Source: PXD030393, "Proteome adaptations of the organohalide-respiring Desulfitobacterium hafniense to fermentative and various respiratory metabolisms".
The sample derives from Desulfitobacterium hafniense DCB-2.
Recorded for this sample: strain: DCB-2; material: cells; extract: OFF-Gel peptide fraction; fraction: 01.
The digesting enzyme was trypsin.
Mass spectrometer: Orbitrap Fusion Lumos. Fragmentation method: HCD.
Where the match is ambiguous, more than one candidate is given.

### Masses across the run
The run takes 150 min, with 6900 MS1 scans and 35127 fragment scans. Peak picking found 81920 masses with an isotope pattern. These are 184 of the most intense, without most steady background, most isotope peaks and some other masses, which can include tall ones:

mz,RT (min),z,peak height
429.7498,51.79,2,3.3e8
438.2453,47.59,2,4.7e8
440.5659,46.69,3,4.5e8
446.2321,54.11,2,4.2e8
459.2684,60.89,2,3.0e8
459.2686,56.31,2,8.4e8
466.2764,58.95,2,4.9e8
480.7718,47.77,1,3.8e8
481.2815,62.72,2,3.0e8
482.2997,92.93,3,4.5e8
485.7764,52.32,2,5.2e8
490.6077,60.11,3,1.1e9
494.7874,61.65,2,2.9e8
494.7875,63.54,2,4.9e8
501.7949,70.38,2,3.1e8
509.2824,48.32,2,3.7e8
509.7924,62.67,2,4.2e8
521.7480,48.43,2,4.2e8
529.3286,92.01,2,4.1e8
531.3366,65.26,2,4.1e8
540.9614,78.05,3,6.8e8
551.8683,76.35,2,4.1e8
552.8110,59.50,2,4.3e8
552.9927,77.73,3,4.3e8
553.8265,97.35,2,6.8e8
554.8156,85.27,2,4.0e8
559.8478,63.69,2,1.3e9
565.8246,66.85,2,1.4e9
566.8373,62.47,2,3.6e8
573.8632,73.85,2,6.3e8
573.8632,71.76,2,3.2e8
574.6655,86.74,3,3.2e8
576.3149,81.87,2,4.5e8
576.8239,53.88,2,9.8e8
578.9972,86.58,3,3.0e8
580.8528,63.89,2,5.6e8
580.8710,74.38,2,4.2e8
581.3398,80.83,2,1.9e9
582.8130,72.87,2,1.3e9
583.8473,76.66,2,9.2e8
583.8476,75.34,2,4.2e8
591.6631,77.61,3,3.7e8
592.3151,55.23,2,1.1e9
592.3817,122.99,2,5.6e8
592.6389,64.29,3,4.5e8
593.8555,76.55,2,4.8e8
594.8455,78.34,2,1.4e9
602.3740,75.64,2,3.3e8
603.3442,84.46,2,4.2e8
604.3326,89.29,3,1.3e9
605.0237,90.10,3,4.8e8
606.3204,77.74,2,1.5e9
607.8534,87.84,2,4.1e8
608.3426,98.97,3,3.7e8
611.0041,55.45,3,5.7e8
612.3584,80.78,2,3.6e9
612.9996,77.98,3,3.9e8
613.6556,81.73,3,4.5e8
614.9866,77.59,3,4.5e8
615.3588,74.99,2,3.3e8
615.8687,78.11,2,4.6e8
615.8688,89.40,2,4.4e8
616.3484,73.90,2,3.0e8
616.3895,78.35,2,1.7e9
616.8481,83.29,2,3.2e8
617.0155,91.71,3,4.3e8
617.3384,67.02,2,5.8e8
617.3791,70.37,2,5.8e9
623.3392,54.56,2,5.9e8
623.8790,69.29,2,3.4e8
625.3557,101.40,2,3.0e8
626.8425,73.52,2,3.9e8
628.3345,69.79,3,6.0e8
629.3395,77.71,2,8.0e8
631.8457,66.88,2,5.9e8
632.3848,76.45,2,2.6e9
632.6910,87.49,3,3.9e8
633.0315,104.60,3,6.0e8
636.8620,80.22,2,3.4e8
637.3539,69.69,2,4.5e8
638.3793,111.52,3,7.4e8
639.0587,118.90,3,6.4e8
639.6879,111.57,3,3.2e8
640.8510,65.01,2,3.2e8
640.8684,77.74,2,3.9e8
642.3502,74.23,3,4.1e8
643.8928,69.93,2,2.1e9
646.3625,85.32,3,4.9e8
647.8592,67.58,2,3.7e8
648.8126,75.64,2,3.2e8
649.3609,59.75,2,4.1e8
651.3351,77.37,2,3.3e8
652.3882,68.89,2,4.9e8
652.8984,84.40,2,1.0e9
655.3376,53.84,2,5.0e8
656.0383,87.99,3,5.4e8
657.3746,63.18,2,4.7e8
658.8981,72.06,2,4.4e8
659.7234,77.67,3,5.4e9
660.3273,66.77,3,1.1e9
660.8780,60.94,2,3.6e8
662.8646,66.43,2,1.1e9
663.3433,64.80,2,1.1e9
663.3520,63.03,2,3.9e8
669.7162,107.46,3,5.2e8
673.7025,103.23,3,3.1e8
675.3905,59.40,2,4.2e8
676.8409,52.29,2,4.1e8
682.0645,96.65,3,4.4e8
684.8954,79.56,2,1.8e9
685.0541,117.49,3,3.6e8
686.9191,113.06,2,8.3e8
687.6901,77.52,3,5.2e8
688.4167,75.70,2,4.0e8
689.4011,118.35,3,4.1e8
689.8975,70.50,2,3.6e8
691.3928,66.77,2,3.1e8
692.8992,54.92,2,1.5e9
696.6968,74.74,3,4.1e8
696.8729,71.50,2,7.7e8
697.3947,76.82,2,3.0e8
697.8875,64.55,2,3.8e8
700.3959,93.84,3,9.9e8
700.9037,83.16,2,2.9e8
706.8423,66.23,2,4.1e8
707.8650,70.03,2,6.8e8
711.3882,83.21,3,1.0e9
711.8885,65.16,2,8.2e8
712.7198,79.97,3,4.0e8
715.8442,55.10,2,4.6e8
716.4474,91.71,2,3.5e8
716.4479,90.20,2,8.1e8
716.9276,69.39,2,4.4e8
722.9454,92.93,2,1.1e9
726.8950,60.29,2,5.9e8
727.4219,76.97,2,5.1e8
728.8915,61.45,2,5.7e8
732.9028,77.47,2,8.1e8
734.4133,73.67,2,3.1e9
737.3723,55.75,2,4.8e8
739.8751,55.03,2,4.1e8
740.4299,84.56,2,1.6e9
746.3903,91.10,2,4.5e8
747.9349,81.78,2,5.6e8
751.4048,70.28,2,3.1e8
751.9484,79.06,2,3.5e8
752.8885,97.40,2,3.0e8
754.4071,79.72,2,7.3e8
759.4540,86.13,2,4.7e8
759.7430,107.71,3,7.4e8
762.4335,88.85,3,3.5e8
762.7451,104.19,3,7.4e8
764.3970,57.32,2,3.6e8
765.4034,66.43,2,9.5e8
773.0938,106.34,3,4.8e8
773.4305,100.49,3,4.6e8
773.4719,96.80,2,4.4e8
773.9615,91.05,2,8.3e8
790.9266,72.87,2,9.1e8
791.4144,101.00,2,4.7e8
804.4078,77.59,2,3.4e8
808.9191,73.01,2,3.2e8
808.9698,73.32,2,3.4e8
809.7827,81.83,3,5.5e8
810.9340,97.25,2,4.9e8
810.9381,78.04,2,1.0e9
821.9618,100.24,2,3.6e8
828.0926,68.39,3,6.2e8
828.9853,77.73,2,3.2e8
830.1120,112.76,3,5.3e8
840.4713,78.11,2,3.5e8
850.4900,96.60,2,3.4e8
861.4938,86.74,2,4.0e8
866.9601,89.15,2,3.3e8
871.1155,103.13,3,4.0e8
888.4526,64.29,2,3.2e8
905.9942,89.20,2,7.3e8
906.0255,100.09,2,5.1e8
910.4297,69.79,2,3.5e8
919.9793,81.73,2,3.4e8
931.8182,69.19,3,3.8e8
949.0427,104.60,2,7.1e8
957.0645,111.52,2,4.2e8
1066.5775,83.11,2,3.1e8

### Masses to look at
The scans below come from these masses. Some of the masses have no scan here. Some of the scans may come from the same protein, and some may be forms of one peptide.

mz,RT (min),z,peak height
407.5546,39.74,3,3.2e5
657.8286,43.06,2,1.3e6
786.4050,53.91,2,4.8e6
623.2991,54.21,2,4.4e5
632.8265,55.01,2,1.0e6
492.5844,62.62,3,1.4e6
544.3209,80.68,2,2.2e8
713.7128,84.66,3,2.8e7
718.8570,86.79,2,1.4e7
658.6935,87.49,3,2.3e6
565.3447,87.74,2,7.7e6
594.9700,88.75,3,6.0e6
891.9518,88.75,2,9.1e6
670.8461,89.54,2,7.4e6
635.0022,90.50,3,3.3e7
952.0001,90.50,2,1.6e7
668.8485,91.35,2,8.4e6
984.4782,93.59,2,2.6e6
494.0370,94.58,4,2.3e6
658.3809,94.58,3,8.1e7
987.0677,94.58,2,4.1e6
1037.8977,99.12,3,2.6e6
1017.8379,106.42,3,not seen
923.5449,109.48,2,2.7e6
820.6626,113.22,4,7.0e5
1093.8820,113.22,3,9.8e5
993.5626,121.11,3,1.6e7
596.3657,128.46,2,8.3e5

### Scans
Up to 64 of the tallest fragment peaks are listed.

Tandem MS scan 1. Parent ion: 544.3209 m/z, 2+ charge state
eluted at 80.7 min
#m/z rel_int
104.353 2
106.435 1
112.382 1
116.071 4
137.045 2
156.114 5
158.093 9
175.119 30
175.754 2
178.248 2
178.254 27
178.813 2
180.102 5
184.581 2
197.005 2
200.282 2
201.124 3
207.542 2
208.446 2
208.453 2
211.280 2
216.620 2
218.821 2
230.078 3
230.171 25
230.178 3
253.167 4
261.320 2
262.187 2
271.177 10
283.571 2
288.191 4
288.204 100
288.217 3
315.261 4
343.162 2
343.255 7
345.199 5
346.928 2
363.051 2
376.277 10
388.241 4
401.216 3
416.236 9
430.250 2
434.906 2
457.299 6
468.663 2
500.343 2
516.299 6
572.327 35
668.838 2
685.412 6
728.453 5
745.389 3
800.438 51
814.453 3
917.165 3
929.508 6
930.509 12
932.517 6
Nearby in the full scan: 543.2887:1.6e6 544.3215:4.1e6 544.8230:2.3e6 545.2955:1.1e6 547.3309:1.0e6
ID: (+229.16)-LNDLDIR - 80%
Peak annotations:
| m/z | ion |
|---|---|
| 175.119 | y1 |
| 288.204 | y2 |
| 745.389 | y6 |
| 343.255 | b1 |
| 457.299 | b2 |
| 572.327 | b3 |
| 685.412 | b4 |
| 800.438 | b5 |
| 158.093 | y1-NH3 |
| 271.177 | y2-NH3 |
| 315.261 | a1 |
| 230.078 | ND internal |
| 343.162 | NDL internal |
| 230.171 | cleaved tag |

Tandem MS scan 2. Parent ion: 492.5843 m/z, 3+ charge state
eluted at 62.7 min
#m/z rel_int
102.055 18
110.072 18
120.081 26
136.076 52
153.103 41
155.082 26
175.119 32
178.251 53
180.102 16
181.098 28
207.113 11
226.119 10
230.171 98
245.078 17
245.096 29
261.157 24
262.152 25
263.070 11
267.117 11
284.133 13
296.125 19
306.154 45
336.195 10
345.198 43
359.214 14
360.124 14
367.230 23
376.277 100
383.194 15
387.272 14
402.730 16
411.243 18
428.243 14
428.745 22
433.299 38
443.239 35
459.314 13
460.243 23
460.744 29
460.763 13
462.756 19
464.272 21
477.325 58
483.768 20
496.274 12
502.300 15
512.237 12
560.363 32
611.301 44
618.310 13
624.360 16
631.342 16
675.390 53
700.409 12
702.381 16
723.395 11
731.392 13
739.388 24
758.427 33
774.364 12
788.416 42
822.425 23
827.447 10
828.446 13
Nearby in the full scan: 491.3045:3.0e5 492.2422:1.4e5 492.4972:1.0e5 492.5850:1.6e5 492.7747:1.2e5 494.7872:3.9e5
ID: (+229.16)-HEDYAQ(+0.98)DIVR - 99%
Peak annotations:
| m/z | ion |
|---|---|
| 175.119 | y1 |
| 387.272 | y3 |
| 502.300 | y4 |
| 631.342 | y5 |
| 702.381 | y6 |
| 367.230 | b1 |
| 496.274 | b2 |
| 611.301 | b3 |
| 306.154 | b3++ |
| 774.364 | b4 |
| 102.055 | immonium E |
| 110.072 | immonium H |
| 136.076 | immonium Y |
| 230.171 | cleaved tag |

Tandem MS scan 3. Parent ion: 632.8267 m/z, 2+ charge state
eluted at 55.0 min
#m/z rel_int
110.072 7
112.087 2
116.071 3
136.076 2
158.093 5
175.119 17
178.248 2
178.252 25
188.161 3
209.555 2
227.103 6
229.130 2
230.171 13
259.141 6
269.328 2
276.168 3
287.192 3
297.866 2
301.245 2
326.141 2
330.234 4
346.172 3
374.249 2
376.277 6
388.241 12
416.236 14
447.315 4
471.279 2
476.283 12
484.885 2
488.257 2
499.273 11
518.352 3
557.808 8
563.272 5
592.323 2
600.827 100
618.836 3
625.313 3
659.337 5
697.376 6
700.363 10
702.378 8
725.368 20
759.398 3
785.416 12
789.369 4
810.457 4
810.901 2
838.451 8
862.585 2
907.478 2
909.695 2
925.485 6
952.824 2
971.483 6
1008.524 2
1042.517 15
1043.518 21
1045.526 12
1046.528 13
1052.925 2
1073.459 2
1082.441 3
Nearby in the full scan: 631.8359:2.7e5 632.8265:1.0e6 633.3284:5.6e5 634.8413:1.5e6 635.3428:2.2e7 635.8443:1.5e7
ID: (+229.16)-GEM(+15.99)PELSTR - 99%
Peak annotations:
| m/z | ion |
|---|---|
| 175.119 | y1 |
| 276.168 | y2 |
| 476.283 | y4 |
| 702.378 | y6 |
| 287.192 | b1 |
| 416.236 | b2 |
| 563.272 | b3 |
| 789.369 | b5 |
| 158.093 | y1-NH3 |
| 259.141 | y2-NH3 |
| 346.172 | y3-NH3 |
| 785.416 | y7-CH4SO |
| 499.273 | b3-CH4SO |
| 725.368 | b5-CH4SO |
| 838.451 | b6-CH4SO |
| 925.485 | b7-CH4SO |
| 388.241 | a2 |
| 600.827 | precursor-CH4SO++ |
| 112.087 | immonium R-NH3 |
| 230.171 | cleaved tag |

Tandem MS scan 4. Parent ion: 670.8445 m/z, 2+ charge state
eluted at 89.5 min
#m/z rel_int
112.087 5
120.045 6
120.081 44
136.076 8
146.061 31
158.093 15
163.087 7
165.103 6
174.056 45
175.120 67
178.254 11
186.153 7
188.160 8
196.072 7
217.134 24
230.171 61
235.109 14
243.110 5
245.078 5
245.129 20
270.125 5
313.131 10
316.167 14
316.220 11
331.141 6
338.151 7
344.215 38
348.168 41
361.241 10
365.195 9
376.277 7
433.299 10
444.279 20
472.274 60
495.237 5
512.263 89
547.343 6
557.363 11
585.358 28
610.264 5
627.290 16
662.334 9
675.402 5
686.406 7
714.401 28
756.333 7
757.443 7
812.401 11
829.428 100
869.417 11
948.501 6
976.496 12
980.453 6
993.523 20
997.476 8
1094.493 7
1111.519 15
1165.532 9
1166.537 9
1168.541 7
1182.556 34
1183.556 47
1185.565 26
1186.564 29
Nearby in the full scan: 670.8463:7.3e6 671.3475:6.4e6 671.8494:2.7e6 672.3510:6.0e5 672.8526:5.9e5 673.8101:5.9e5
ID: (+229.16)-NQLEDFW(+3.99)R - 90%
Peak annotations:
| m/z | ion |
|---|---|
| 175.120 | y1 |
| 365.195 | y2 |
| 512.263 | y3 |
| 627.290 | y4 |
| 756.333 | y5 |
| 869.417 | y6 |
| 997.476 | y7 |
| 344.215 | b1 |
| 472.274 | b2 |
| 585.358 | b3 |
| 714.401 | b4 |
| 829.428 | b5 |
| 976.496 | b6 |
| 158.093 | y1-NH3 |
| 348.168 | y2-NH3 |
| 495.237 | y3-NH3 |
| 610.264 | y4-NH3 |
| 980.453 | y7-NH3 |
| 812.401 | b5-NH3 |
| 316.220 | a1 |
| 444.279 | a2 |
| 557.363 | a3 |
| 686.406 | a4 |
| 948.501 | a6 |
| 662.334 | precursor-NH3++ |
| 245.078 | ED internal |
| 338.151 | FW(+3.99) internal |
| 112.087 | immonium R-NH3 |
| 120.081 | immonium F |
| 230.171 | cleaved tag |

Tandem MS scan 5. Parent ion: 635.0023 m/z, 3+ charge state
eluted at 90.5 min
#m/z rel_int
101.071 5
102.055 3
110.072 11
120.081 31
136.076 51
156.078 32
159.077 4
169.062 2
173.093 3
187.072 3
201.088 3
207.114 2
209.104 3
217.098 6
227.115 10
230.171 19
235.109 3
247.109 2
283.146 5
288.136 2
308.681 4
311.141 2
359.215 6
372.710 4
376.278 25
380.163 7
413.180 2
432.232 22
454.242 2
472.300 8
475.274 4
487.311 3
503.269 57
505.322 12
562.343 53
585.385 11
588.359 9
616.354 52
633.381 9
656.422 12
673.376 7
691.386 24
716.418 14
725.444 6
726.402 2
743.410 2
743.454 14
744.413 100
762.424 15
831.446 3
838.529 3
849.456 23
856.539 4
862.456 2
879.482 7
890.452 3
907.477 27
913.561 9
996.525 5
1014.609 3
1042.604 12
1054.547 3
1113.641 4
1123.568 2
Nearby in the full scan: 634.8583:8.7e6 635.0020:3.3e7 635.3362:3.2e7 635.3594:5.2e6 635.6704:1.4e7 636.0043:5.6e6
ID: (+229.16)-SDALQYFSAEGEK(+229.16) - 99%
Peak annotations:
| m/z | ion |
|---|---|
| 376.278 | y1 |
| 505.322 | y2 |
| 562.343 | y3 |
| 691.386 | y4 |
| 762.424 | y5 |
| 849.456 | y6 |
| 996.525 | y7 |
| 432.232 | b2 |
| 503.269 | b3 |
| 616.354 | b4 |
| 744.413 | b5 |
| 907.477 | b6 |
| 1054.547 | b7 |
| 487.311 | y2-H2O |
| 673.376 | y4-H2O |
| 372.710 | y5-H2O++ |
| 831.446 | y6-H2O |
| 726.402 | b5-H2O |
| 890.452 | b6-NH3 |
| 1123.568 | b8-H2O |
| 475.274 | a3 |
| 588.359 | a4 |
| 716.418 | a5 |
| 879.482 | a6 |
| 159.077 | SA internal |
| 173.093 | AE-CO internal |
| 187.072 | DA internal |
| 201.088 | AE internal |
| 207.114 | FS-CO internal |
| 217.098 | FS-H2O internal |
| 235.109 | FS internal |
| 283.146 | YF-CO internal |
| 311.141 | YF internal |
| 101.071 | immonium Q |
| 102.055 | immonium E |
| 120.081 | immonium F |
| 136.076 | immonium Y |
| 230.171 | cleaved tag |

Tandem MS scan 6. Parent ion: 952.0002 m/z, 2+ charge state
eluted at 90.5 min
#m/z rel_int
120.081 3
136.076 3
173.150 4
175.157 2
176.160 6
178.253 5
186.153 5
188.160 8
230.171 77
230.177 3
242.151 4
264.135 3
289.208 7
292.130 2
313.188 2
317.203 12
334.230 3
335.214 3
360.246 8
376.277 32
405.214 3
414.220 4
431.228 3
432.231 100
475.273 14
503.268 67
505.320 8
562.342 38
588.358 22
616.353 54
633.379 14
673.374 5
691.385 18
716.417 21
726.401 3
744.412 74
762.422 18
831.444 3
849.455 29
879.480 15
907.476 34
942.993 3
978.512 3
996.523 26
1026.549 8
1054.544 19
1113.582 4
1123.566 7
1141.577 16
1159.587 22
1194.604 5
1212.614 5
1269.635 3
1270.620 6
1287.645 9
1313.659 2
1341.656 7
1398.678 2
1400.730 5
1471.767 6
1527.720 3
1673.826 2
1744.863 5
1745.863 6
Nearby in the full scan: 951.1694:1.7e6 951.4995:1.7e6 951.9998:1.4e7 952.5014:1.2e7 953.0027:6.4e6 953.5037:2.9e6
Same neutral mass as scan 5, at another charge and at about the same time. Shared peaks include that scan's b7, y1, y2, y3, y4, y5, y6 and y7.
ID: (+229.16)-SDALQYFSAEGEK(+229.16) - 99%
Peak annotations:
| m/z | ion |
|---|---|
| 376.277 | y1 |
| 505.320 | y2 |
| 562.342 | y3 |
| 691.385 | y4 |
| 762.422 | y5 |
| 849.455 | y6 |
| 996.523 | y7 |
| 1159.587 | y8 |
| 1287.645 | y9 |
| 1400.730 | y10 |
| 1471.767 | y11 |
| 317.203 | b1 |
| 432.231 | b2 |
| 503.268 | b3 |
| 616.353 | b4 |
| 744.412 | b5 |
| 907.476 | b6 |
| 1054.544 | b7 |
| 1141.577 | b8 |
| 1212.614 | b9 |
| 1341.656 | b10 |
| 1398.678 | b11 |
| 1527.720 | b12 |
| 673.374 | y4-H2O |
| 831.444 | y6-H2O |
| 978.512 | y7-H2O |
| 1269.635 | y9-H2O |
| 1270.620 | y9-NH3 |
| 414.220 | b2-H2O |
| 726.401 | b5-H2O |
| 1123.566 | b8-H2O |
| 1194.604 | b9-H2O |
| 289.208 | a1 |
| 475.273 | a3 |
| 588.358 | a4 |
| 716.417 | a5 |
| 879.480 | a6 |
| 1026.549 | a7 |
| 1113.582 | a8 |
| 1313.659 | a10 |
| 942.993 | precursor-H2O++ |
| 242.151 | LQ internal |
| 264.135 | QY-CO internal |
| 292.130 | QY internal |
| 313.188 | ALQ internal |
| 405.214 | LQY internal |
| 120.081 | immonium F |
| 136.076 | immonium Y |
| 230.171 | cleaved tag |

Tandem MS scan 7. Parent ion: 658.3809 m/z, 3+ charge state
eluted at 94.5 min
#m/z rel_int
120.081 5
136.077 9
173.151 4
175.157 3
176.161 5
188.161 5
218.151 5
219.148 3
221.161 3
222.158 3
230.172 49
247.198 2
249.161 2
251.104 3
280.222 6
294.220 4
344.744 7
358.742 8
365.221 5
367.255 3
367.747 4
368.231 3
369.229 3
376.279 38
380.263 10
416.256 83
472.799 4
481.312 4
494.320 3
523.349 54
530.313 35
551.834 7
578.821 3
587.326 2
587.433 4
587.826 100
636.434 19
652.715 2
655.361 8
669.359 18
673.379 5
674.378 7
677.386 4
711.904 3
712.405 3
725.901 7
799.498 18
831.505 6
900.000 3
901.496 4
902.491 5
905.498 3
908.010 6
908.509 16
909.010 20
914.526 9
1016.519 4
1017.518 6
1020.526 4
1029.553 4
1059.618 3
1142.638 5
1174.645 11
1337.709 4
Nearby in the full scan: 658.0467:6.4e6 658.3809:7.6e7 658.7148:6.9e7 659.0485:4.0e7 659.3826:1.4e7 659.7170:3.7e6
ID: (+229.16)-K(+229.16)EDLDDYLFK(+229.16) - 99%
Peak annotations:
| m/z | ion |
|---|---|
| 376.279 | y1 |
| 523.349 | y2 |
| 636.434 | y3 |
| 799.498 | y4 |
| 914.526 | y5 |
| 1029.553 | y6 |
| 1142.638 | y7 |
| 587.433 | b1 |
| 294.220 | b1++ |
| 358.742 | b2++ |
| 831.505 | b3 |
| 416.256 | b3++ |
| 472.799 | b4++ |
| 1059.618 | b5 |
| 530.313 | b5++ |
| 1174.645 | b6 |
| 587.826 | b6++ |
| 1337.709 | b7 |
| 669.359 | b7++ |
| 725.901 | b8++ |
| 578.821 | b6-H2O++ |
| 652.715 | precursor-NH3+++ |
| 120.081 | immonium F |
| 136.077 | immonium Y |
| 230.172 | cleaved tag |

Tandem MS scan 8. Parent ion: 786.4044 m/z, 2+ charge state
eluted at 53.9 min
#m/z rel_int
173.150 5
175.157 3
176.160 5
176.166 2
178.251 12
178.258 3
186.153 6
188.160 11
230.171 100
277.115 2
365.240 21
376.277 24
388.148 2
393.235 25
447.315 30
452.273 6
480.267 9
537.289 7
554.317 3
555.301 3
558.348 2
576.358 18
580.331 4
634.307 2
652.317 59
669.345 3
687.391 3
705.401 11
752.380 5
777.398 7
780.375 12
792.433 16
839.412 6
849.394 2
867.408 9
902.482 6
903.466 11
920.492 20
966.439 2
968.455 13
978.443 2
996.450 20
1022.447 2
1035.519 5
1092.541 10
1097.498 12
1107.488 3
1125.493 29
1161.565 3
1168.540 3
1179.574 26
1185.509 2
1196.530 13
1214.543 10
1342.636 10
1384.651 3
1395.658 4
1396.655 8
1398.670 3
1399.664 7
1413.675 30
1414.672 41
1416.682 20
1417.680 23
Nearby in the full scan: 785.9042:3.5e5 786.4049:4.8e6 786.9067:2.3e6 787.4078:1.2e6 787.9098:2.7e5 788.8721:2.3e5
ID: (+229.16)-YSGDQSEEAK(+229.16) - 99%
Peak annotations:
| m/z | ion |
|---|---|
| 376.277 | y1 |
| 447.315 | y2 |
| 576.358 | y3 |
| 705.401 | y4 |
| 792.433 | y5 |
| 920.492 | y6 |
| 1035.519 | y7 |
| 1092.541 | y8 |
| 1179.574 | y9 |
| 393.235 | b1 |
| 480.267 | b2 |
| 537.289 | b3 |
| 652.317 | b4 |
| 780.375 | b5 |
| 867.408 | b6 |
| 996.450 | b7 |
| 1125.493 | b8 |
| 1196.530 | b9 |
| 558.348 | y3-H2O |
| 687.391 | y4-H2O |
| 902.482 | y6-H2O |
| 903.466 | y6-NH3 |
| 1161.565 | y9-H2O |
| 634.307 | b4-H2O |
| 849.394 | b6-H2O |
| 978.443 | b7-H2O |
| 1107.488 | b8-H2O |
| 365.240 | a1 |
| 452.273 | a2 |
| 752.380 | a5 |
| 839.412 | a6 |
| 968.455 | a7 |
| 1097.498 | a8 |
| 1168.540 | a9 |
| 777.398 | precursor-H2O++ |
| 388.148 | SGDQ internal |
| 230.171 | cleaved tag |

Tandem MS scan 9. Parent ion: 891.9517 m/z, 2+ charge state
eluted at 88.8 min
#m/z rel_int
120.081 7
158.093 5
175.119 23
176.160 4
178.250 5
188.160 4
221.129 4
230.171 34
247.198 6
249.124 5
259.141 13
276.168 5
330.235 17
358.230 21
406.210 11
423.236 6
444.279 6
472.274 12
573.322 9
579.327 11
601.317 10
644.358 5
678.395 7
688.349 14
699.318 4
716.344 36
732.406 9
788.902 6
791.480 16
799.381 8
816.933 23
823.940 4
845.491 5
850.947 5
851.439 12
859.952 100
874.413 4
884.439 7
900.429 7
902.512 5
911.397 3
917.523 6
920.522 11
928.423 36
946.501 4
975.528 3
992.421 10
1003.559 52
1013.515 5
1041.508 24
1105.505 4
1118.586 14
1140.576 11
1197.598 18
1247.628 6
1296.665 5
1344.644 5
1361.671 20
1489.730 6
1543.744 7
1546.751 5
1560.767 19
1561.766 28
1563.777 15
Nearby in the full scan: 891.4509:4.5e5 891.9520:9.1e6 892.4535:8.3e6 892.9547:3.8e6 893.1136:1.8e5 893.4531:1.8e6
ID: (+229.16)-QNEDM(+15.99)ELVGVFTR - 99%
Peak annotations:
| m/z | ion |
|---|---|
| 175.119 | y1 |
| 276.168 | y2 |
| 423.236 | y3 |
| 579.327 | y5 |
| 678.395 | y6 |
| 791.480 | y7 |
| 920.522 | y8 |
| 358.230 | b1 |
| 472.274 | b2 |
| 601.317 | b3 |
| 716.344 | b4 |
| 992.421 | b6 |
| 1105.505 | b7 |
| 158.093 | y1-NH3 |
| 259.141 | y2-NH3 |
| 406.210 | y3-NH3 |
| 902.512 | y8-H2O |
| 1003.559 | y9-CH4SO |
| 1118.586 | y10-CH4SO |
| 1247.628 | y11-CH4SO |
| 1361.671 | y12-CH4SO |
| 699.318 | b4-NH3 |
| 799.381 | b5-CH4SO |
| 928.423 | b6-CH4SO |
| 1041.508 | b7-CH4SO |
| 1140.576 | b8-CH4SO |
| 1197.598 | b9-CH4SO |
| 1296.665 | b10-CH4SO |
| 1489.730 | b11-H2O |
| 330.235 | a1 |
| 444.279 | a2 |
| 573.322 | a3 |
| 688.349 | a4 |
| 859.952 | precursor-CH4SO++ |
| 120.081 | immonium F |
| 230.171 | cleaved tag |

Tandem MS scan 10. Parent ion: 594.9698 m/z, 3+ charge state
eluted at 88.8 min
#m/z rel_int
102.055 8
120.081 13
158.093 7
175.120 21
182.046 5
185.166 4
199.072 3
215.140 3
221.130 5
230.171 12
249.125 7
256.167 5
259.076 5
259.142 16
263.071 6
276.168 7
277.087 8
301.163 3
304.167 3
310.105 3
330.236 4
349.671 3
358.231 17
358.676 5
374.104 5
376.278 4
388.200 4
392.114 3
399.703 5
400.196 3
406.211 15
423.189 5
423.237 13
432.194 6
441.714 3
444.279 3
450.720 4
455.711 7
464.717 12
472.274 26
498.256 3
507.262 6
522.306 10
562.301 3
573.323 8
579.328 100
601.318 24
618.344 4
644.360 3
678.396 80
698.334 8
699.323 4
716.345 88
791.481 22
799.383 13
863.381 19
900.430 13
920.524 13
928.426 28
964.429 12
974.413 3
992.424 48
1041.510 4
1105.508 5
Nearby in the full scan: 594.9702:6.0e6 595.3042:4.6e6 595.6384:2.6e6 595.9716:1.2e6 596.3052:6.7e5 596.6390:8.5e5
Same neutral mass as scan 9, at another charge and at about the same time. Recurring here: that scan's b7, y1, y2, y3, y5, y6, y7 and y8.
ID: (+229.16)-QNEDM(+15.99)ELVGVFTR - 99%
Peak annotations:
| m/z | ion |
|---|---|
| 175.120 | y1 |
| 276.168 | y2 |
| 423.237 | y3 |
| 522.306 | y4 |
| 579.328 | y5 |
| 678.396 | y6 |
| 791.481 | y7 |
| 920.524 | y8 |
| 358.231 | b1 |
| 472.274 | b2 |
| 601.318 | b3 |
| 716.345 | b4 |
| 863.381 | b5 |
| 992.424 | b6 |
| 1105.508 | b7 |
| 158.093 | y1-NH3 |
| 259.142 | y2-NH3 |
| 406.211 | y3-NH3 |
| 562.301 | y5-NH3 |
| 698.334 | b4-H2O |
| 699.323 | b4-NH3 |
| 799.383 | b5-CH4SO |
| 928.426 | b6-CH4SO |
| 974.413 | b6-H2O |
| 1041.510 | b7-CH4SO |
| 330.236 | a1 |
| 444.279 | a2 |
| 573.323 | a3 |
| 964.429 | a6 |
| 221.130 | FT-CO internal |
| 249.125 | FT internal |
| 256.167 | VGV internal |
| 259.076 | M(+15.99)E-H2O internal |
| 263.071 | DM(+15.99) internal |
| 277.087 | M(+15.99)E internal |
| 304.167 | GVF internal |
| 374.104 | EDM(+15.99)-H2O internal |
| 392.114 | EDM(+15.99) internal |
| 102.055 | immonium E |
| 120.081 | immonium F |
| 230.171 | cleaved tag |

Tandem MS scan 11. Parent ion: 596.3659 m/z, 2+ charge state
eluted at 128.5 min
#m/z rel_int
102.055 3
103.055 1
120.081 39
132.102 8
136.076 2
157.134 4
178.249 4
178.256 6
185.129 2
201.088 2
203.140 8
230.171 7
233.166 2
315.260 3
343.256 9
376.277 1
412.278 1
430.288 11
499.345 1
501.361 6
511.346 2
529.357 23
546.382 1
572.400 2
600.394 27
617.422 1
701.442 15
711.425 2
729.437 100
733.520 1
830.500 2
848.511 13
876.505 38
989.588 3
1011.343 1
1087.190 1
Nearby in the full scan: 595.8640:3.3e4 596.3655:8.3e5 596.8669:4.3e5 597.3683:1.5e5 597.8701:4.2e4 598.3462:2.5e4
ID: (+229.16)-LSVAEFIAL - 99%
Peak annotations:
| m/z | ion |
|---|---|
| 132.102 | y1 |
| 203.140 | y2 |
| 343.256 | b1 |
| 430.288 | b2 |
| 529.357 | b3 |
| 600.394 | b4 |
| 729.437 | b5 |
| 876.505 | b6 |
| 989.588 | b7 |
| 185.129 | y2-H2O |
| 412.278 | b2-H2O |
| 511.346 | b3-H2O |
| 711.425 | b5-H2O |
| 315.260 | a1 |
| 501.361 | a3 |
| 572.400 | a4 |
| 701.442 | a5 |
| 848.511 | a6 |
| 201.088 | AE internal |
| 102.055 | immonium E |
| 120.081 | immonium F |
| 230.171 | cleaved tag |

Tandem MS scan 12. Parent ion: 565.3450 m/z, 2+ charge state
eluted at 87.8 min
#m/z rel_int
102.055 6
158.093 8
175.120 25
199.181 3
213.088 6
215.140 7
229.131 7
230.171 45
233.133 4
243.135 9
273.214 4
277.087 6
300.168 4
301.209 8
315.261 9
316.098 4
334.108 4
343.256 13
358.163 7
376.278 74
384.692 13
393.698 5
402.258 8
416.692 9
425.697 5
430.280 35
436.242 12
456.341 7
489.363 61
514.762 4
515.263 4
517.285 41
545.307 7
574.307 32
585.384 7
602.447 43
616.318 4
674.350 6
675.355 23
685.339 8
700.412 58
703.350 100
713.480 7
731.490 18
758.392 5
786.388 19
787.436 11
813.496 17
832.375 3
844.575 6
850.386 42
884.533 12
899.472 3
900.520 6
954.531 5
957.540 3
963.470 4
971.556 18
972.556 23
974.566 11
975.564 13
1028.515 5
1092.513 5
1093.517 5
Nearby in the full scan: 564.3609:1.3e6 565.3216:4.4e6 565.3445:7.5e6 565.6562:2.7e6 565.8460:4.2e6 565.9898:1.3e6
ID: (+229.16)-LIEDLAAR - 99%
Peak annotations:
| m/z | ion |
|---|---|
| 175.120 | y1 |
| 430.280 | y4 |
| 545.307 | y5 |
| 674.350 | y6 |
| 787.436 | y7 |
| 343.256 | b1 |
| 456.341 | b2 |
| 585.384 | b3 |
| 700.412 | b4 |
| 813.496 | b5 |
| 884.533 | b6 |
| 158.093 | y1-NH3 |
| 229.131 | y2-NH3 |
| 300.168 | y3-NH3 |
| 315.261 | a1 |
| 358.163 | IED internal |
| 102.055 | immonium E |
| 230.171 | cleaved tag |

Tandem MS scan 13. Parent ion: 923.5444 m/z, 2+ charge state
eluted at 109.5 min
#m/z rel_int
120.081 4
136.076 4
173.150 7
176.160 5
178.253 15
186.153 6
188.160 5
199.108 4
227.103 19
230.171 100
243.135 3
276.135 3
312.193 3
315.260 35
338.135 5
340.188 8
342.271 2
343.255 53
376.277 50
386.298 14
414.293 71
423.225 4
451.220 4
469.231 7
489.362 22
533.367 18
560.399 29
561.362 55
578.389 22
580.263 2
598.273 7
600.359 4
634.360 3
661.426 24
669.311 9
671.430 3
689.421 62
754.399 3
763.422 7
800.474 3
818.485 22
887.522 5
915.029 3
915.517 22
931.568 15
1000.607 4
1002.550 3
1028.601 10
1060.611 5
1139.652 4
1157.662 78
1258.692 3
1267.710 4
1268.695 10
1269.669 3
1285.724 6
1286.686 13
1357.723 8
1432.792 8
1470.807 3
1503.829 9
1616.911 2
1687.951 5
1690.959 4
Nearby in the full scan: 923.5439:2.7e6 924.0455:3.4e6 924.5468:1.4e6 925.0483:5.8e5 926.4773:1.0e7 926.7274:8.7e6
ID: (+229.16)-LAFQPEIEEALK(+229.16) - 99%
Peak annotations:
| m/z | ion |
|---|---|
| 376.277 | y1 |
| 489.362 | y2 |
| 560.399 | y3 |
| 818.485 | y5 |
| 931.568 | y6 |
| 1060.611 | y7 |
| 1285.724 | y9 |
| 1432.792 | y10 |
| 1503.829 | y11 |
| 343.255 | b1 |
| 414.293 | b2 |
| 561.362 | b3 |
| 689.421 | b4 |
| 915.517 | b6 |
| 1028.601 | b7 |
| 1286.686 | b9 |
| 1357.723 | b10 |
| 1470.807 | b11 |
| 671.430 | y4-H2O |
| 800.474 | y5-H2O |
| 1267.710 | y9-H2O |
| 634.360 | y9-H2O++ |
| 1269.669 | b9-NH3 |
| 315.260 | a1 |
| 386.298 | a2 |
| 533.367 | a3 |
| 661.426 | a4 |
| 887.522 | a6 |
| 1000.607 | a7 |
| 1258.692 | a9 |
| 915.029 | precursor-NH3++ |
| 199.108 | PE-CO internal |
| 227.103 | PE internal |
| 243.135 | EI internal |
| 276.135 | FQ internal |
| 340.188 | PEI internal |
| 469.231 | PEIE internal |
| 598.273 | PEIEE internal |
| 669.311 | PEIEEA internal |
| 120.081 | immonium F |
| 230.171 | cleaved tag |

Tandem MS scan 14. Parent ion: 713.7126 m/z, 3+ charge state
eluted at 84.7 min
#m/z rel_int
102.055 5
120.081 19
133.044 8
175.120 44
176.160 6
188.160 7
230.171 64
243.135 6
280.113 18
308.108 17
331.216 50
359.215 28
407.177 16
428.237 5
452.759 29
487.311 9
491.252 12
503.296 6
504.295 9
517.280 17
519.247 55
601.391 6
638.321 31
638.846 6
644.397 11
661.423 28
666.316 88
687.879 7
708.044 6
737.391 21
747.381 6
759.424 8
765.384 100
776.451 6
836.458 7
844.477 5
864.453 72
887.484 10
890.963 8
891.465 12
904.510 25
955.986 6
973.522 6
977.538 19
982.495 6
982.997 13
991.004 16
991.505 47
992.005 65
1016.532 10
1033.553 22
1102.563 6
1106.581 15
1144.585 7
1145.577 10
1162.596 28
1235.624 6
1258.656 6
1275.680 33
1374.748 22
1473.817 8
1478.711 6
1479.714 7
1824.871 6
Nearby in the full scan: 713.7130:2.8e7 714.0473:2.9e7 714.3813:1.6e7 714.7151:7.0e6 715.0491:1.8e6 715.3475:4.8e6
ID: (+229.16)-EC(+57.02)FVVLEEGADK(+229.16)ER - 99%
Peak annotations:
| m/z | ion |
|---|---|
| 175.120 | y1 |
| 661.423 | y3 |
| 331.216 | y3++ |
| 776.451 | y4 |
| 904.510 | y6 |
| 452.759 | y6++ |
| 1033.553 | y7 |
| 517.280 | y7++ |
| 1162.596 | y8 |
| 1275.680 | y9 |
| 1374.748 | y10 |
| 687.879 | y10++ |
| 1473.817 | y11 |
| 890.963 | y13++ |
| 359.215 | b1 |
| 519.247 | b2 |
| 666.316 | b3 |
| 765.384 | b4 |
| 864.453 | b5 |
| 977.538 | b6 |
| 1106.581 | b7 |
| 1235.624 | b8 |
| 1478.711 | b11 |
| 644.397 | y3-NH3 |
| 759.424 | y4-NH3 |
| 887.484 | y6-NH3 |
| 1016.532 | y7-NH3 |
| 1144.585 | y8-H2O |
| 1145.577 | y8-NH3 |
| 1258.656 | y9-NH3 |
| 747.381 | b4-H2O |
| 491.252 | a2 |
| 638.321 | a3 |
| 737.391 | a4 |
| 836.458 | a5 |
| 708.044 | precursor-NH3+++ |
| 243.135 | LE internal |
| 280.113 | C(+57.02)F-CO internal |
| 308.108 | C(+57.02)F internal |
| 407.177 | C(+57.02)FV internal |
| 487.311 | K(+229.16)E internal |
| 102.055 | immonium E |
| 120.081 | immonium F |
| 133.044 | immonium C(cam) |
| 230.171 | cleaved tag |
| 891.465 | y13++ isotope |
| 1479.714 | b11 isotope |

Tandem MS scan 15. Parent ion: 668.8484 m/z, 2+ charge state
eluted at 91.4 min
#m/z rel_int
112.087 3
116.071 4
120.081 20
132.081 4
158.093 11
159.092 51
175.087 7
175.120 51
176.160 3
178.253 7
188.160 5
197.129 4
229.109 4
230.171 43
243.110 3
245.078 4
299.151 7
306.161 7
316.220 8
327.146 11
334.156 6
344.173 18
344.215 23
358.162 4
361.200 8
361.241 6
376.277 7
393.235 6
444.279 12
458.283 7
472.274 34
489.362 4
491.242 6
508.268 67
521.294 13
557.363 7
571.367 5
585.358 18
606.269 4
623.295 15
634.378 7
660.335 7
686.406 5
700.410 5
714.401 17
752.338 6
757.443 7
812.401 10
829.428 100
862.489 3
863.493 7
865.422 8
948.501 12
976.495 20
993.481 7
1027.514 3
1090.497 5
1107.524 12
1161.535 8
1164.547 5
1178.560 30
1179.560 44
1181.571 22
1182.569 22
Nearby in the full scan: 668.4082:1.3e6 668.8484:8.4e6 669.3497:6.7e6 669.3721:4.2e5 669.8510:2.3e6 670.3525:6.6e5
Relative to scan 4, this peptide measures about 3.99 Da lighter. Recurring here: scan 4's b1, b2, b3, b4, b5, b6 and y1. Moved by the same mass: scan 4's y2 to 361.200, y3 to 508.268, y4 to 623.295, y5 to 752.338, y6 to 865.422.
ID: (+229.16)-NQLEDFWR - 99%
Peak annotations:
| m/z | ion |
|---|---|
| 175.120 | y1 |
| 361.200 | y2 |
| 508.268 | y3 |
| 623.295 | y4 |
| 752.338 | y5 |
| 865.422 | y6 |
| 993.481 | y7 |
| 344.215 | b1 |
| 472.274 | b2 |
| 585.358 | b3 |
| 714.401 | b4 |
| 829.428 | b5 |
| 976.495 | b6 |
| 158.093 | y1-NH3 |
| 344.173 | y2-NH3 |
| 491.242 | y3-NH3 |
| 606.269 | y4-NH3 |
| 812.401 | b5-NH3 |
| 316.220 | a1 |
| 444.279 | a2 |
| 557.363 | a3 |
| 686.406 | a4 |
| 948.501 | a6 |
| 660.335 | precursor-NH3++ |
| 245.078 | ED internal |
| 306.161 | FW-CO internal |
| 334.156 | FW internal |
| 358.162 | LED internal |
| 112.087 | immonium R-NH3 |
| 120.081 | immonium F |
| 159.092 | immonium W |
| 230.171 | cleaved tag |

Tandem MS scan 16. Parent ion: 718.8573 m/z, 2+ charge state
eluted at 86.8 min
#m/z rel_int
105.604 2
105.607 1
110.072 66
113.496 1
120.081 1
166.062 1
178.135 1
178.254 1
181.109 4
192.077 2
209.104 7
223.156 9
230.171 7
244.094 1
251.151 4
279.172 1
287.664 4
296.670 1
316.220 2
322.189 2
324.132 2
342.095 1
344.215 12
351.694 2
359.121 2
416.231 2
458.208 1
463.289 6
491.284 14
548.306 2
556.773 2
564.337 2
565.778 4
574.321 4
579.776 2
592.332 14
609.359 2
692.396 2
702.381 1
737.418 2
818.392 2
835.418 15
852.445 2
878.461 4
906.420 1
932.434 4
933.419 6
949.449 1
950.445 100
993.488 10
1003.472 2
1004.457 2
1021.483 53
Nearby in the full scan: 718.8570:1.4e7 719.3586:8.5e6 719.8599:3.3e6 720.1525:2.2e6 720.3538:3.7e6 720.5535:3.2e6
ID: (+229.16)-NFTQDDAHIF - 99%
Peak annotations:
| m/z | ion |
|---|---|
| 279.172 | y2 |
| 416.231 | y3 |
| 344.215 | b1 |
| 491.284 | b2 |
| 592.332 | b3 |
| 835.418 | b5 |
| 950.445 | b6 |
| 1021.483 | b7 |
| 579.776 | b8++ |
| 574.321 | b3-H2O |
| 702.381 | b4-H2O |
| 818.392 | b5-NH3 |
| 932.434 | b6-H2O |
| 933.419 | b6-NH3 |
| 1003.472 | b7-H2O |
| 1004.457 | b7-NH3 |
| 316.220 | a1 |
| 463.289 | a2 |
| 564.337 | a3 |
| 993.488 | a7 |
| 181.109 | AH-CO internal |
| 209.104 | AH internal |
| 223.156 | HI-CO internal |
| 244.094 | QD internal |
| 251.151 | HI internal |
| 322.189 | AHI internal |
| 324.132 | DAH internal |
| 359.121 | QDD internal |
| 110.072 | immonium H |
| 120.081 | immonium F |
| 230.171 | cleaved tag |

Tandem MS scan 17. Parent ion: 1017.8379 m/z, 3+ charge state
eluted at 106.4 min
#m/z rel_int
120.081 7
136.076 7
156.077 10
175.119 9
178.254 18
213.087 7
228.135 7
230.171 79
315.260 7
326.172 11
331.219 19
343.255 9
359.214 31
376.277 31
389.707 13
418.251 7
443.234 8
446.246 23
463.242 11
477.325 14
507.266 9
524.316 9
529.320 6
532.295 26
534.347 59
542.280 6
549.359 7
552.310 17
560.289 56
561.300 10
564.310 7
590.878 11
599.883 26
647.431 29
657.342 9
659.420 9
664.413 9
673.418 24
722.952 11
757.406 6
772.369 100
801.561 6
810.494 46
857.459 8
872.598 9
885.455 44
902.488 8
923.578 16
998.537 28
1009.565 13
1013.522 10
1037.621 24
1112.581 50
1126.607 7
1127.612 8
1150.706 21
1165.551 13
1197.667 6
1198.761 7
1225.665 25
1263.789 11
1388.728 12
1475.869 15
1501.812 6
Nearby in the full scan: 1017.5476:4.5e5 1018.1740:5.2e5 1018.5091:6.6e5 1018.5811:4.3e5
ID: (+229.16)-ANHPEFITVDFSGELPYSLASEQDR - 60%
Peak annotations:
| m/z | ion |
|---|---|
| 175.119 | y1 |
| 1165.551 | y10 |
| 552.310 | b3 |
| 389.707 | b5++ |
| 463.242 | b6++ |
| 561.300 | b8-H2O++ |
| 524.316 | a3 |
| 120.081 | immonium F |
| 136.076 | immonium Y |
| 230.171 | cleaved tag |
Likely co-fragmented peptide: (+229.16)-ESNPDILNIYLGTK(+229.16), charge 2, m/z 1018.08; its peaks: y1 376.277, b2 446.246, y2 477.325, y3 534.347, b3 560.289, y4 647.431, b4 657.342, b5 772.369, y5 810.494, b6 885.455, y6 923.578, b7 998.537, y7 1037.621, b8 1112.581, y8 1150.706, b9 1225.665, y9 1263.789, b10 1388.728, y11 1475.869, b11 1501.812

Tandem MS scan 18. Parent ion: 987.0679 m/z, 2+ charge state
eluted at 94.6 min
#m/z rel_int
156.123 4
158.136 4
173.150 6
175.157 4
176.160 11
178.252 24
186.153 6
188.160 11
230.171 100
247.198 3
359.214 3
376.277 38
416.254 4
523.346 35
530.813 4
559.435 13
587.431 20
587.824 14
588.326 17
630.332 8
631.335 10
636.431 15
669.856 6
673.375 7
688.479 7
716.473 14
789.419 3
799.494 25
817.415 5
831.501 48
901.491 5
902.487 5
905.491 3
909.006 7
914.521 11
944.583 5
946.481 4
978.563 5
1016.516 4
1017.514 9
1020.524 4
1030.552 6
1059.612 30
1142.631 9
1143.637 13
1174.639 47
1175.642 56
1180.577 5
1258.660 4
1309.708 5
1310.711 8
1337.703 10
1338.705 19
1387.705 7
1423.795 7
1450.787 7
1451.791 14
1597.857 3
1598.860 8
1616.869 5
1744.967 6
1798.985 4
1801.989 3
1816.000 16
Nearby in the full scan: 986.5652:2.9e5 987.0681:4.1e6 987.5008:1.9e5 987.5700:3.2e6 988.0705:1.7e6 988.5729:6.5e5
The same neutral mass as scan 7, in a different charge state and at about the same time. The peaks in common include that scan's b6++, b7, y1, y2, y3, y4, y5 and y7.
ID: (+229.16)-K(+229.16)EDLDDYLFK(+229.16) - 99%
Peak annotations:
| m/z | ion |
|---|---|
| 376.277 | y1 |
| 523.346 | y2 |
| 636.431 | y3 |
| 799.494 | y4 |
| 914.521 | y5 |
| 1142.631 | y7 |
| 587.431 | b1 |
| 716.473 | b2 |
| 831.501 | b3 |
| 944.583 | b4 |
| 1059.612 | b5 |
| 1174.639 | b6 |
| 587.824 | b6++ |
| 1337.703 | b7 |
| 1450.787 | b8 |
| 1597.857 | b9 |
| 559.435 | a1 |
| 688.479 | a2 |
| 1309.708 | a7 |
| 230.171 | cleaved tag |
| 588.326 | b6++ isotope |
| 1143.637 | y7 isotope |
| 1175.642 | b6 isotope |
| 1310.711 | a7 isotope |

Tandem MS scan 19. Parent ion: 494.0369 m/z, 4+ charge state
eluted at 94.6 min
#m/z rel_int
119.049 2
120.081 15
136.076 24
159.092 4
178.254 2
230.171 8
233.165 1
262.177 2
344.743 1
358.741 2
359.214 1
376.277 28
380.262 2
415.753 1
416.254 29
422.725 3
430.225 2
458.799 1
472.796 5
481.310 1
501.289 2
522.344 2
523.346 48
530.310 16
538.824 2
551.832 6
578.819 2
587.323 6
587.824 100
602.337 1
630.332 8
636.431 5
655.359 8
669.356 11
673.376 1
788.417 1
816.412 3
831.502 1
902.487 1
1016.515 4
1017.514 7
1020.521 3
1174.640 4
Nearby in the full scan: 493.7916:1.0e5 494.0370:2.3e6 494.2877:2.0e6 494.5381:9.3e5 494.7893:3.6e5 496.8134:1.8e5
The same neutral mass as scan 7, at another charge and at about the same time. Shared peaks include that scan's b4++, b5++, b6, b6++, b7++, y1, y2 and y3.
ID: (+229.16)-K(+229.16)EDLDDYLFK(+229.16) - 99%
Peak annotations:
| m/z | ion |
|---|---|
| 376.277 | y1 |
| 523.346 | y2 |
| 262.177 | y2++ |
| 636.431 | y3 |
| 358.741 | b2++ |
| 831.502 | b3 |
| 416.254 | b3++ |
| 472.796 | b4++ |
| 530.310 | b5++ |
| 1174.640 | b6 |
| 587.824 | b6++ |
| 669.356 | b7++ |
| 578.819 | b6-H2O++ |
| 120.081 | immonium F |
| 136.076 | immonium Y |
| 230.171 | cleaved tag |

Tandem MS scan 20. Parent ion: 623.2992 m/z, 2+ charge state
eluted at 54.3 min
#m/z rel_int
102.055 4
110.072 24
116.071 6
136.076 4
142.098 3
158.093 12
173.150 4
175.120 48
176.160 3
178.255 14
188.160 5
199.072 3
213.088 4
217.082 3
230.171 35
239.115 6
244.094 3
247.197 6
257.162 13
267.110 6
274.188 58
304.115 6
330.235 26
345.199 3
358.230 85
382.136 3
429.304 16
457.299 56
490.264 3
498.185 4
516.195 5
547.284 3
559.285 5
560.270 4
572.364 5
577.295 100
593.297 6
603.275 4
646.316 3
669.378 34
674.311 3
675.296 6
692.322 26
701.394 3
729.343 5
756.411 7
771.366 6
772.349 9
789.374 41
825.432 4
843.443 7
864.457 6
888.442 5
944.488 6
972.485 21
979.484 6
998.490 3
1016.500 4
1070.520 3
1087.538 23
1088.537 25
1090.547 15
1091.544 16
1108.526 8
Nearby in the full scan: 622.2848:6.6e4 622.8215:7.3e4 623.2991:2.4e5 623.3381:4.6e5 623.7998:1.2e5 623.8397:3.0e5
ID: HEDYAQDIVR - 99%
Peak annotations:
| m/z | ion |
|---|---|
| 175.120 | y1 |
| 274.188 | y2 |
| 701.394 | y6 |
| 864.457 | y7 |
| 979.484 | y8 |
| 1108.526 | y9 |
| 267.110 | b2 |
| 382.136 | b3 |
| 158.093 | y1-NH3 |
| 257.162 | y2-NH3 |
| 239.115 | a2 |
| 102.055 | immonium E |
| 110.072 | immonium H |
| 136.076 | immonium Y |

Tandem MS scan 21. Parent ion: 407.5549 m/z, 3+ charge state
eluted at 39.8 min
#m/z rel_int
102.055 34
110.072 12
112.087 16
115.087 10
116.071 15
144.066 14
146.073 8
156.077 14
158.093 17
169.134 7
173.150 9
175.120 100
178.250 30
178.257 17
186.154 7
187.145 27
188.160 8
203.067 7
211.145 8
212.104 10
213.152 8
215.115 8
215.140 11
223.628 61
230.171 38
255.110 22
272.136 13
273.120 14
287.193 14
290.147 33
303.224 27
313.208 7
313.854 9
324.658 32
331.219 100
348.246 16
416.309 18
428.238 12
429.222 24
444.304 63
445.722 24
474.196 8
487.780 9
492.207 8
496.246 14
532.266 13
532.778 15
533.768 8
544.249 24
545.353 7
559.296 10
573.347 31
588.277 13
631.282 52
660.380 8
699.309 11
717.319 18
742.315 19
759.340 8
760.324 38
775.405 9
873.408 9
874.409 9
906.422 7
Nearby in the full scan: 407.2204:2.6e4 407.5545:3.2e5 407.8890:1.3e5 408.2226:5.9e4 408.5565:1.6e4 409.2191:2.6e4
ID: (+229.16)-TIESDRDR - 99%
Peak annotations:
| m/z | ion |
|---|---|
| 175.120 | y1 |
| 290.147 | y2 |
| 223.628 | y3++ |
| 324.658 | y5++ |
| 445.722 | y7++ |
| 331.219 | b1 |
| 444.304 | b2 |
| 573.347 | b3 |
| 660.380 | b4 |
| 775.405 | b5 |
| 158.093 | y1-NH3 |
| 272.136 | y2-H2O |
| 273.120 | y2-NH3 |
| 428.238 | y3-H2O |
| 429.222 | y3-NH3 |
| 215.115 | y3-NH3++ |
| 544.249 | y4-NH3 |
| 631.282 | y5-NH3 |
| 759.340 | y6-H2O |
| 760.324 | y6-NH3 |
| 873.408 | y7-NH3 |
| 303.224 | a1 |
| 416.309 | a2 |
| 545.353 | a3 |
| 203.067 | SD internal |
| 474.196 | SDRD internal |
| 102.055 | immonium E |
| 112.087 | immonium R-NH3 |
| 230.171 | cleaved tag |
| 874.409 | y7-NH3 isotope |

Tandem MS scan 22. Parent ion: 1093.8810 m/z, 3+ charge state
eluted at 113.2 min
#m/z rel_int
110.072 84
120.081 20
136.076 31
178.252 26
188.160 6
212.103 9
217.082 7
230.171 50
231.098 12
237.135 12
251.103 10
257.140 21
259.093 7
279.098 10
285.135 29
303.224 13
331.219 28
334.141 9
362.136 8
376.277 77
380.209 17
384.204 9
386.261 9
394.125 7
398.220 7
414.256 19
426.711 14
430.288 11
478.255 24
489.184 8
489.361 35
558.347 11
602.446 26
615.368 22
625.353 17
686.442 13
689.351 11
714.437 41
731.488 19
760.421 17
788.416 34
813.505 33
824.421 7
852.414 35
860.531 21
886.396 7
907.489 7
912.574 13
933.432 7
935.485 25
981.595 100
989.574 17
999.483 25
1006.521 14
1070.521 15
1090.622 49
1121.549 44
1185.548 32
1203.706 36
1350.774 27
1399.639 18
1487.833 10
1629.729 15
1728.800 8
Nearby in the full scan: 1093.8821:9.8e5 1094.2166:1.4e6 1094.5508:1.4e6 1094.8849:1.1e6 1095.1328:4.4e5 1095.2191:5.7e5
ID: (+229.16)-TM(+15.99)PNYFADYDTEVHFITEEELIK(+229.16) - 99%
Peak annotations:
| m/z | ion |
|---|---|
| 376.277 | y1 |
| 489.361 | y2 |
| 602.446 | y3 |
| 731.488 | y4 |
| 860.531 | y5 |
| 989.574 | y6 |
| 1090.622 | y7 |
| 1203.706 | y8 |
| 1350.774 | y9 |
| 1487.833 | y10 |
| 331.219 | b1 |
| 478.255 | b2 |
| 689.351 | b4 |
| 852.414 | b5 |
| 999.483 | b6 |
| 1070.521 | b7 |
| 1185.548 | b8 |
| 414.256 | b2-CH4SO |
| 625.353 | b4-CH4SO |
| 788.416 | b5-CH4SO |
| 935.485 | b6-CH4SO |
| 1006.521 | b7-CH4SO |
| 1121.549 | b8-CH4SO |
| 1399.639 | b10-CH4SO |
| 1629.729 | b12-CH4SO |
| 1728.800 | b13-CH4SO |
| 303.224 | a1 |
| 824.421 | a5 |
| 212.103 | PN internal |
| 217.082 | DT internal |
| 231.098 | TE internal |
| 237.135 | VH internal |
| 251.103 | DY-CO internal |
| 257.140 | HF-CO internal |
| 259.093 | EE internal |
| 279.098 | DY internal |
| 285.135 | HF internal |
| 334.141 | FAD internal |
| 384.204 | VHF internal |
| 394.125 | DYD internal |
| 398.220 | HFI internal |
| 489.184 | TEEE internal |
| 110.072 | immonium H |
| 120.081 | immonium F |
| 136.076 | immonium Y |
| 230.171 | cleaved tag |

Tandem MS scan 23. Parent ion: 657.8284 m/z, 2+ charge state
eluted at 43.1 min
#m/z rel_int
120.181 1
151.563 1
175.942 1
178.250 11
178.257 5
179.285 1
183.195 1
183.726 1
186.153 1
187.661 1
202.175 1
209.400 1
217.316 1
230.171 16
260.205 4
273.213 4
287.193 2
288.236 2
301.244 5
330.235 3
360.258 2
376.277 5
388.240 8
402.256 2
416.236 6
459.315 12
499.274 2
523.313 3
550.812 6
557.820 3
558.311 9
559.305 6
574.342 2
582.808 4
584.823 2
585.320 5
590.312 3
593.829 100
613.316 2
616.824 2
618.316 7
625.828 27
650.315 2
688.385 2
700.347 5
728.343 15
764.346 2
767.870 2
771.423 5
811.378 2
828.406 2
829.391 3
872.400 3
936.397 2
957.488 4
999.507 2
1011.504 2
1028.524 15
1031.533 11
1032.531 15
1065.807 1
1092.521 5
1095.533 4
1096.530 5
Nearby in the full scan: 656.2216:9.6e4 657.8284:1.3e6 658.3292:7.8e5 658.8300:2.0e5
ID: (+229.16)-GEM(+15.99)NDM(+15.99)K(+229.16) - 90%
Peak annotations:
| m/z | ion |
|---|---|
| 376.277 | y1 |
| 523.313 | y2 |
| 287.193 | b1 |
| 416.236 | b2 |
| 459.315 | y2-CH4SO |
| 574.342 | y3-CH4SO |
| 688.385 | y4-CH4SO |
| 499.274 | b3-CH4SO |
| 613.316 | b4-CH4SO |
| 728.343 | b5-CH4SO |
| 388.240 | a2 |
| 625.828 | precursor-CH4SO++ |
| 230.171 | cleaved tag |

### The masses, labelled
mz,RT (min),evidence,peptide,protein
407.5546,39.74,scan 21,(+229.16)-TIESDRDR,Ferrous iron transport protein B (B8FQ16)
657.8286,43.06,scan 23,(+229.16)-GEM(+15.99)NDM(+15.99)K(+229.16),Ferrous iron transport protein B (B8FQ16)
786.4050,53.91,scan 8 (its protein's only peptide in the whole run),(+229.16)-YSGDQSEEAK(+229.16),5-nitroimidazole antibiotic resistance protein (Q24RB3) (rests on one peptide)
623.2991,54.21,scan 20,HEDYAQDIVR,thrS
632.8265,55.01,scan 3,(+229.16)-GEM(+15.99)PELSTR,Meso-diaminopimelate D-dehydrogenase (B8FZH2)
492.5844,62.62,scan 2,(+229.16)-HEDYAQ(+0.98)DIVR,thrS
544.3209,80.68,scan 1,(+229.16)-LNDLDIR (uncertain),"thrS, if the peptide is right"
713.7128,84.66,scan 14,(+229.16)-EC(+57.02)FVVLEEGADK(+229.16)ER,Meso-diaminopimelate D-dehydrogenase (B8FZH2)
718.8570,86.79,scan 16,(+229.16)-NFTQDDAHIF,thrS
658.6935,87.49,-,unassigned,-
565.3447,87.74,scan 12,(+229.16)-LIEDLAAR,16S rRNA (cytosine(967)-C(5))-methyltransferase (B8FS79)
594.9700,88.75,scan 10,(+229.16)-QNEDM(+15.99)ELVGVFTR,Meso-diaminopimelate D-dehydrogenase (B8FZH2)
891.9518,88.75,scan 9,(+229.16)-QNEDM(+15.99)ELVGVFTR,Meso-diaminopimelate D-dehydrogenase (B8FZH2)
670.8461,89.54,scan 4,(+229.16)-NQLEDFW(+3.99)R,thrS
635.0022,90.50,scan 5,(+229.16)-SDALQYFSAEGEK(+229.16),thrS
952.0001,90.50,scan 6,(+229.16)-SDALQYFSAEGEK(+229.16),thrS
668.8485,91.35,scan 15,(+229.16)-NQLEDFWR,thrS
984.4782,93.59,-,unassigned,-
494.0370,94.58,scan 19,(+229.16)-K(+229.16)EDLDDYLFK(+229.16),thrS
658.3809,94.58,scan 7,(+229.16)-K(+229.16)EDLDDYLFK(+229.16),thrS
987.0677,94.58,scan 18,(+229.16)-K(+229.16)EDLDDYLFK(+229.16),thrS
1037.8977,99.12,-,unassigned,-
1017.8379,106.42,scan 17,(+229.16)-ANHPEFITVDFSGELPYSLASEQDR (uncertain),"16S rRNA (cytosine(967)-C(5))-methyltransferase (B8FS79), if the peptide is right"
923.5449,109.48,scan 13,(+229.16)-LAFQPEIEEALK(+229.16),Ferrous iron transport protein B (B8FQ16)
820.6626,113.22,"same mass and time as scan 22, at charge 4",(+229.16)-TM(+15.99)PNYFADYDTEVHFITEEELIK(+229.16),Meso-diaminopimelate D-dehydrogenase (B8FZH2)
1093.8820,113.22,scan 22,(+229.16)-TM(+15.99)PNYFADYDTEVHFITEEELIK(+229.16),Meso-diaminopimelate D-dehydrogenase (B8FZH2)
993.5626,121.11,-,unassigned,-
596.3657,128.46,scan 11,(+229.16)-LSVAEFIAL,thrS

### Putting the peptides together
- Scans 2, 4, 5, 6, 7, 11, 15, 16, 18, 19 and 20: 6 peptides of Threonine--tRNA ligase (thrS, B8FZH0). These scans cover residues 143-155, 226-235, 275-282, 378-387, 550-559 and 619-627 of its 639 residues. Scan 1 may belong here too.
- Scans 3, 9, 10, 14 and 22: 4 peptides of Meso-diaminopimelate D-dehydrogenase (Dhaf_0187, B8FZH2). These scans cover residues 24-36, 187-195, 201-214 and 221-243 of its 329 residues.
- Scans 13, 21 and 23: 3 peptides of Ferrous iron transport protein B (Dhaf_3459, B8FQ16). These scans cover residues 171-182, 410-417 and 642-648 of its 715 residues.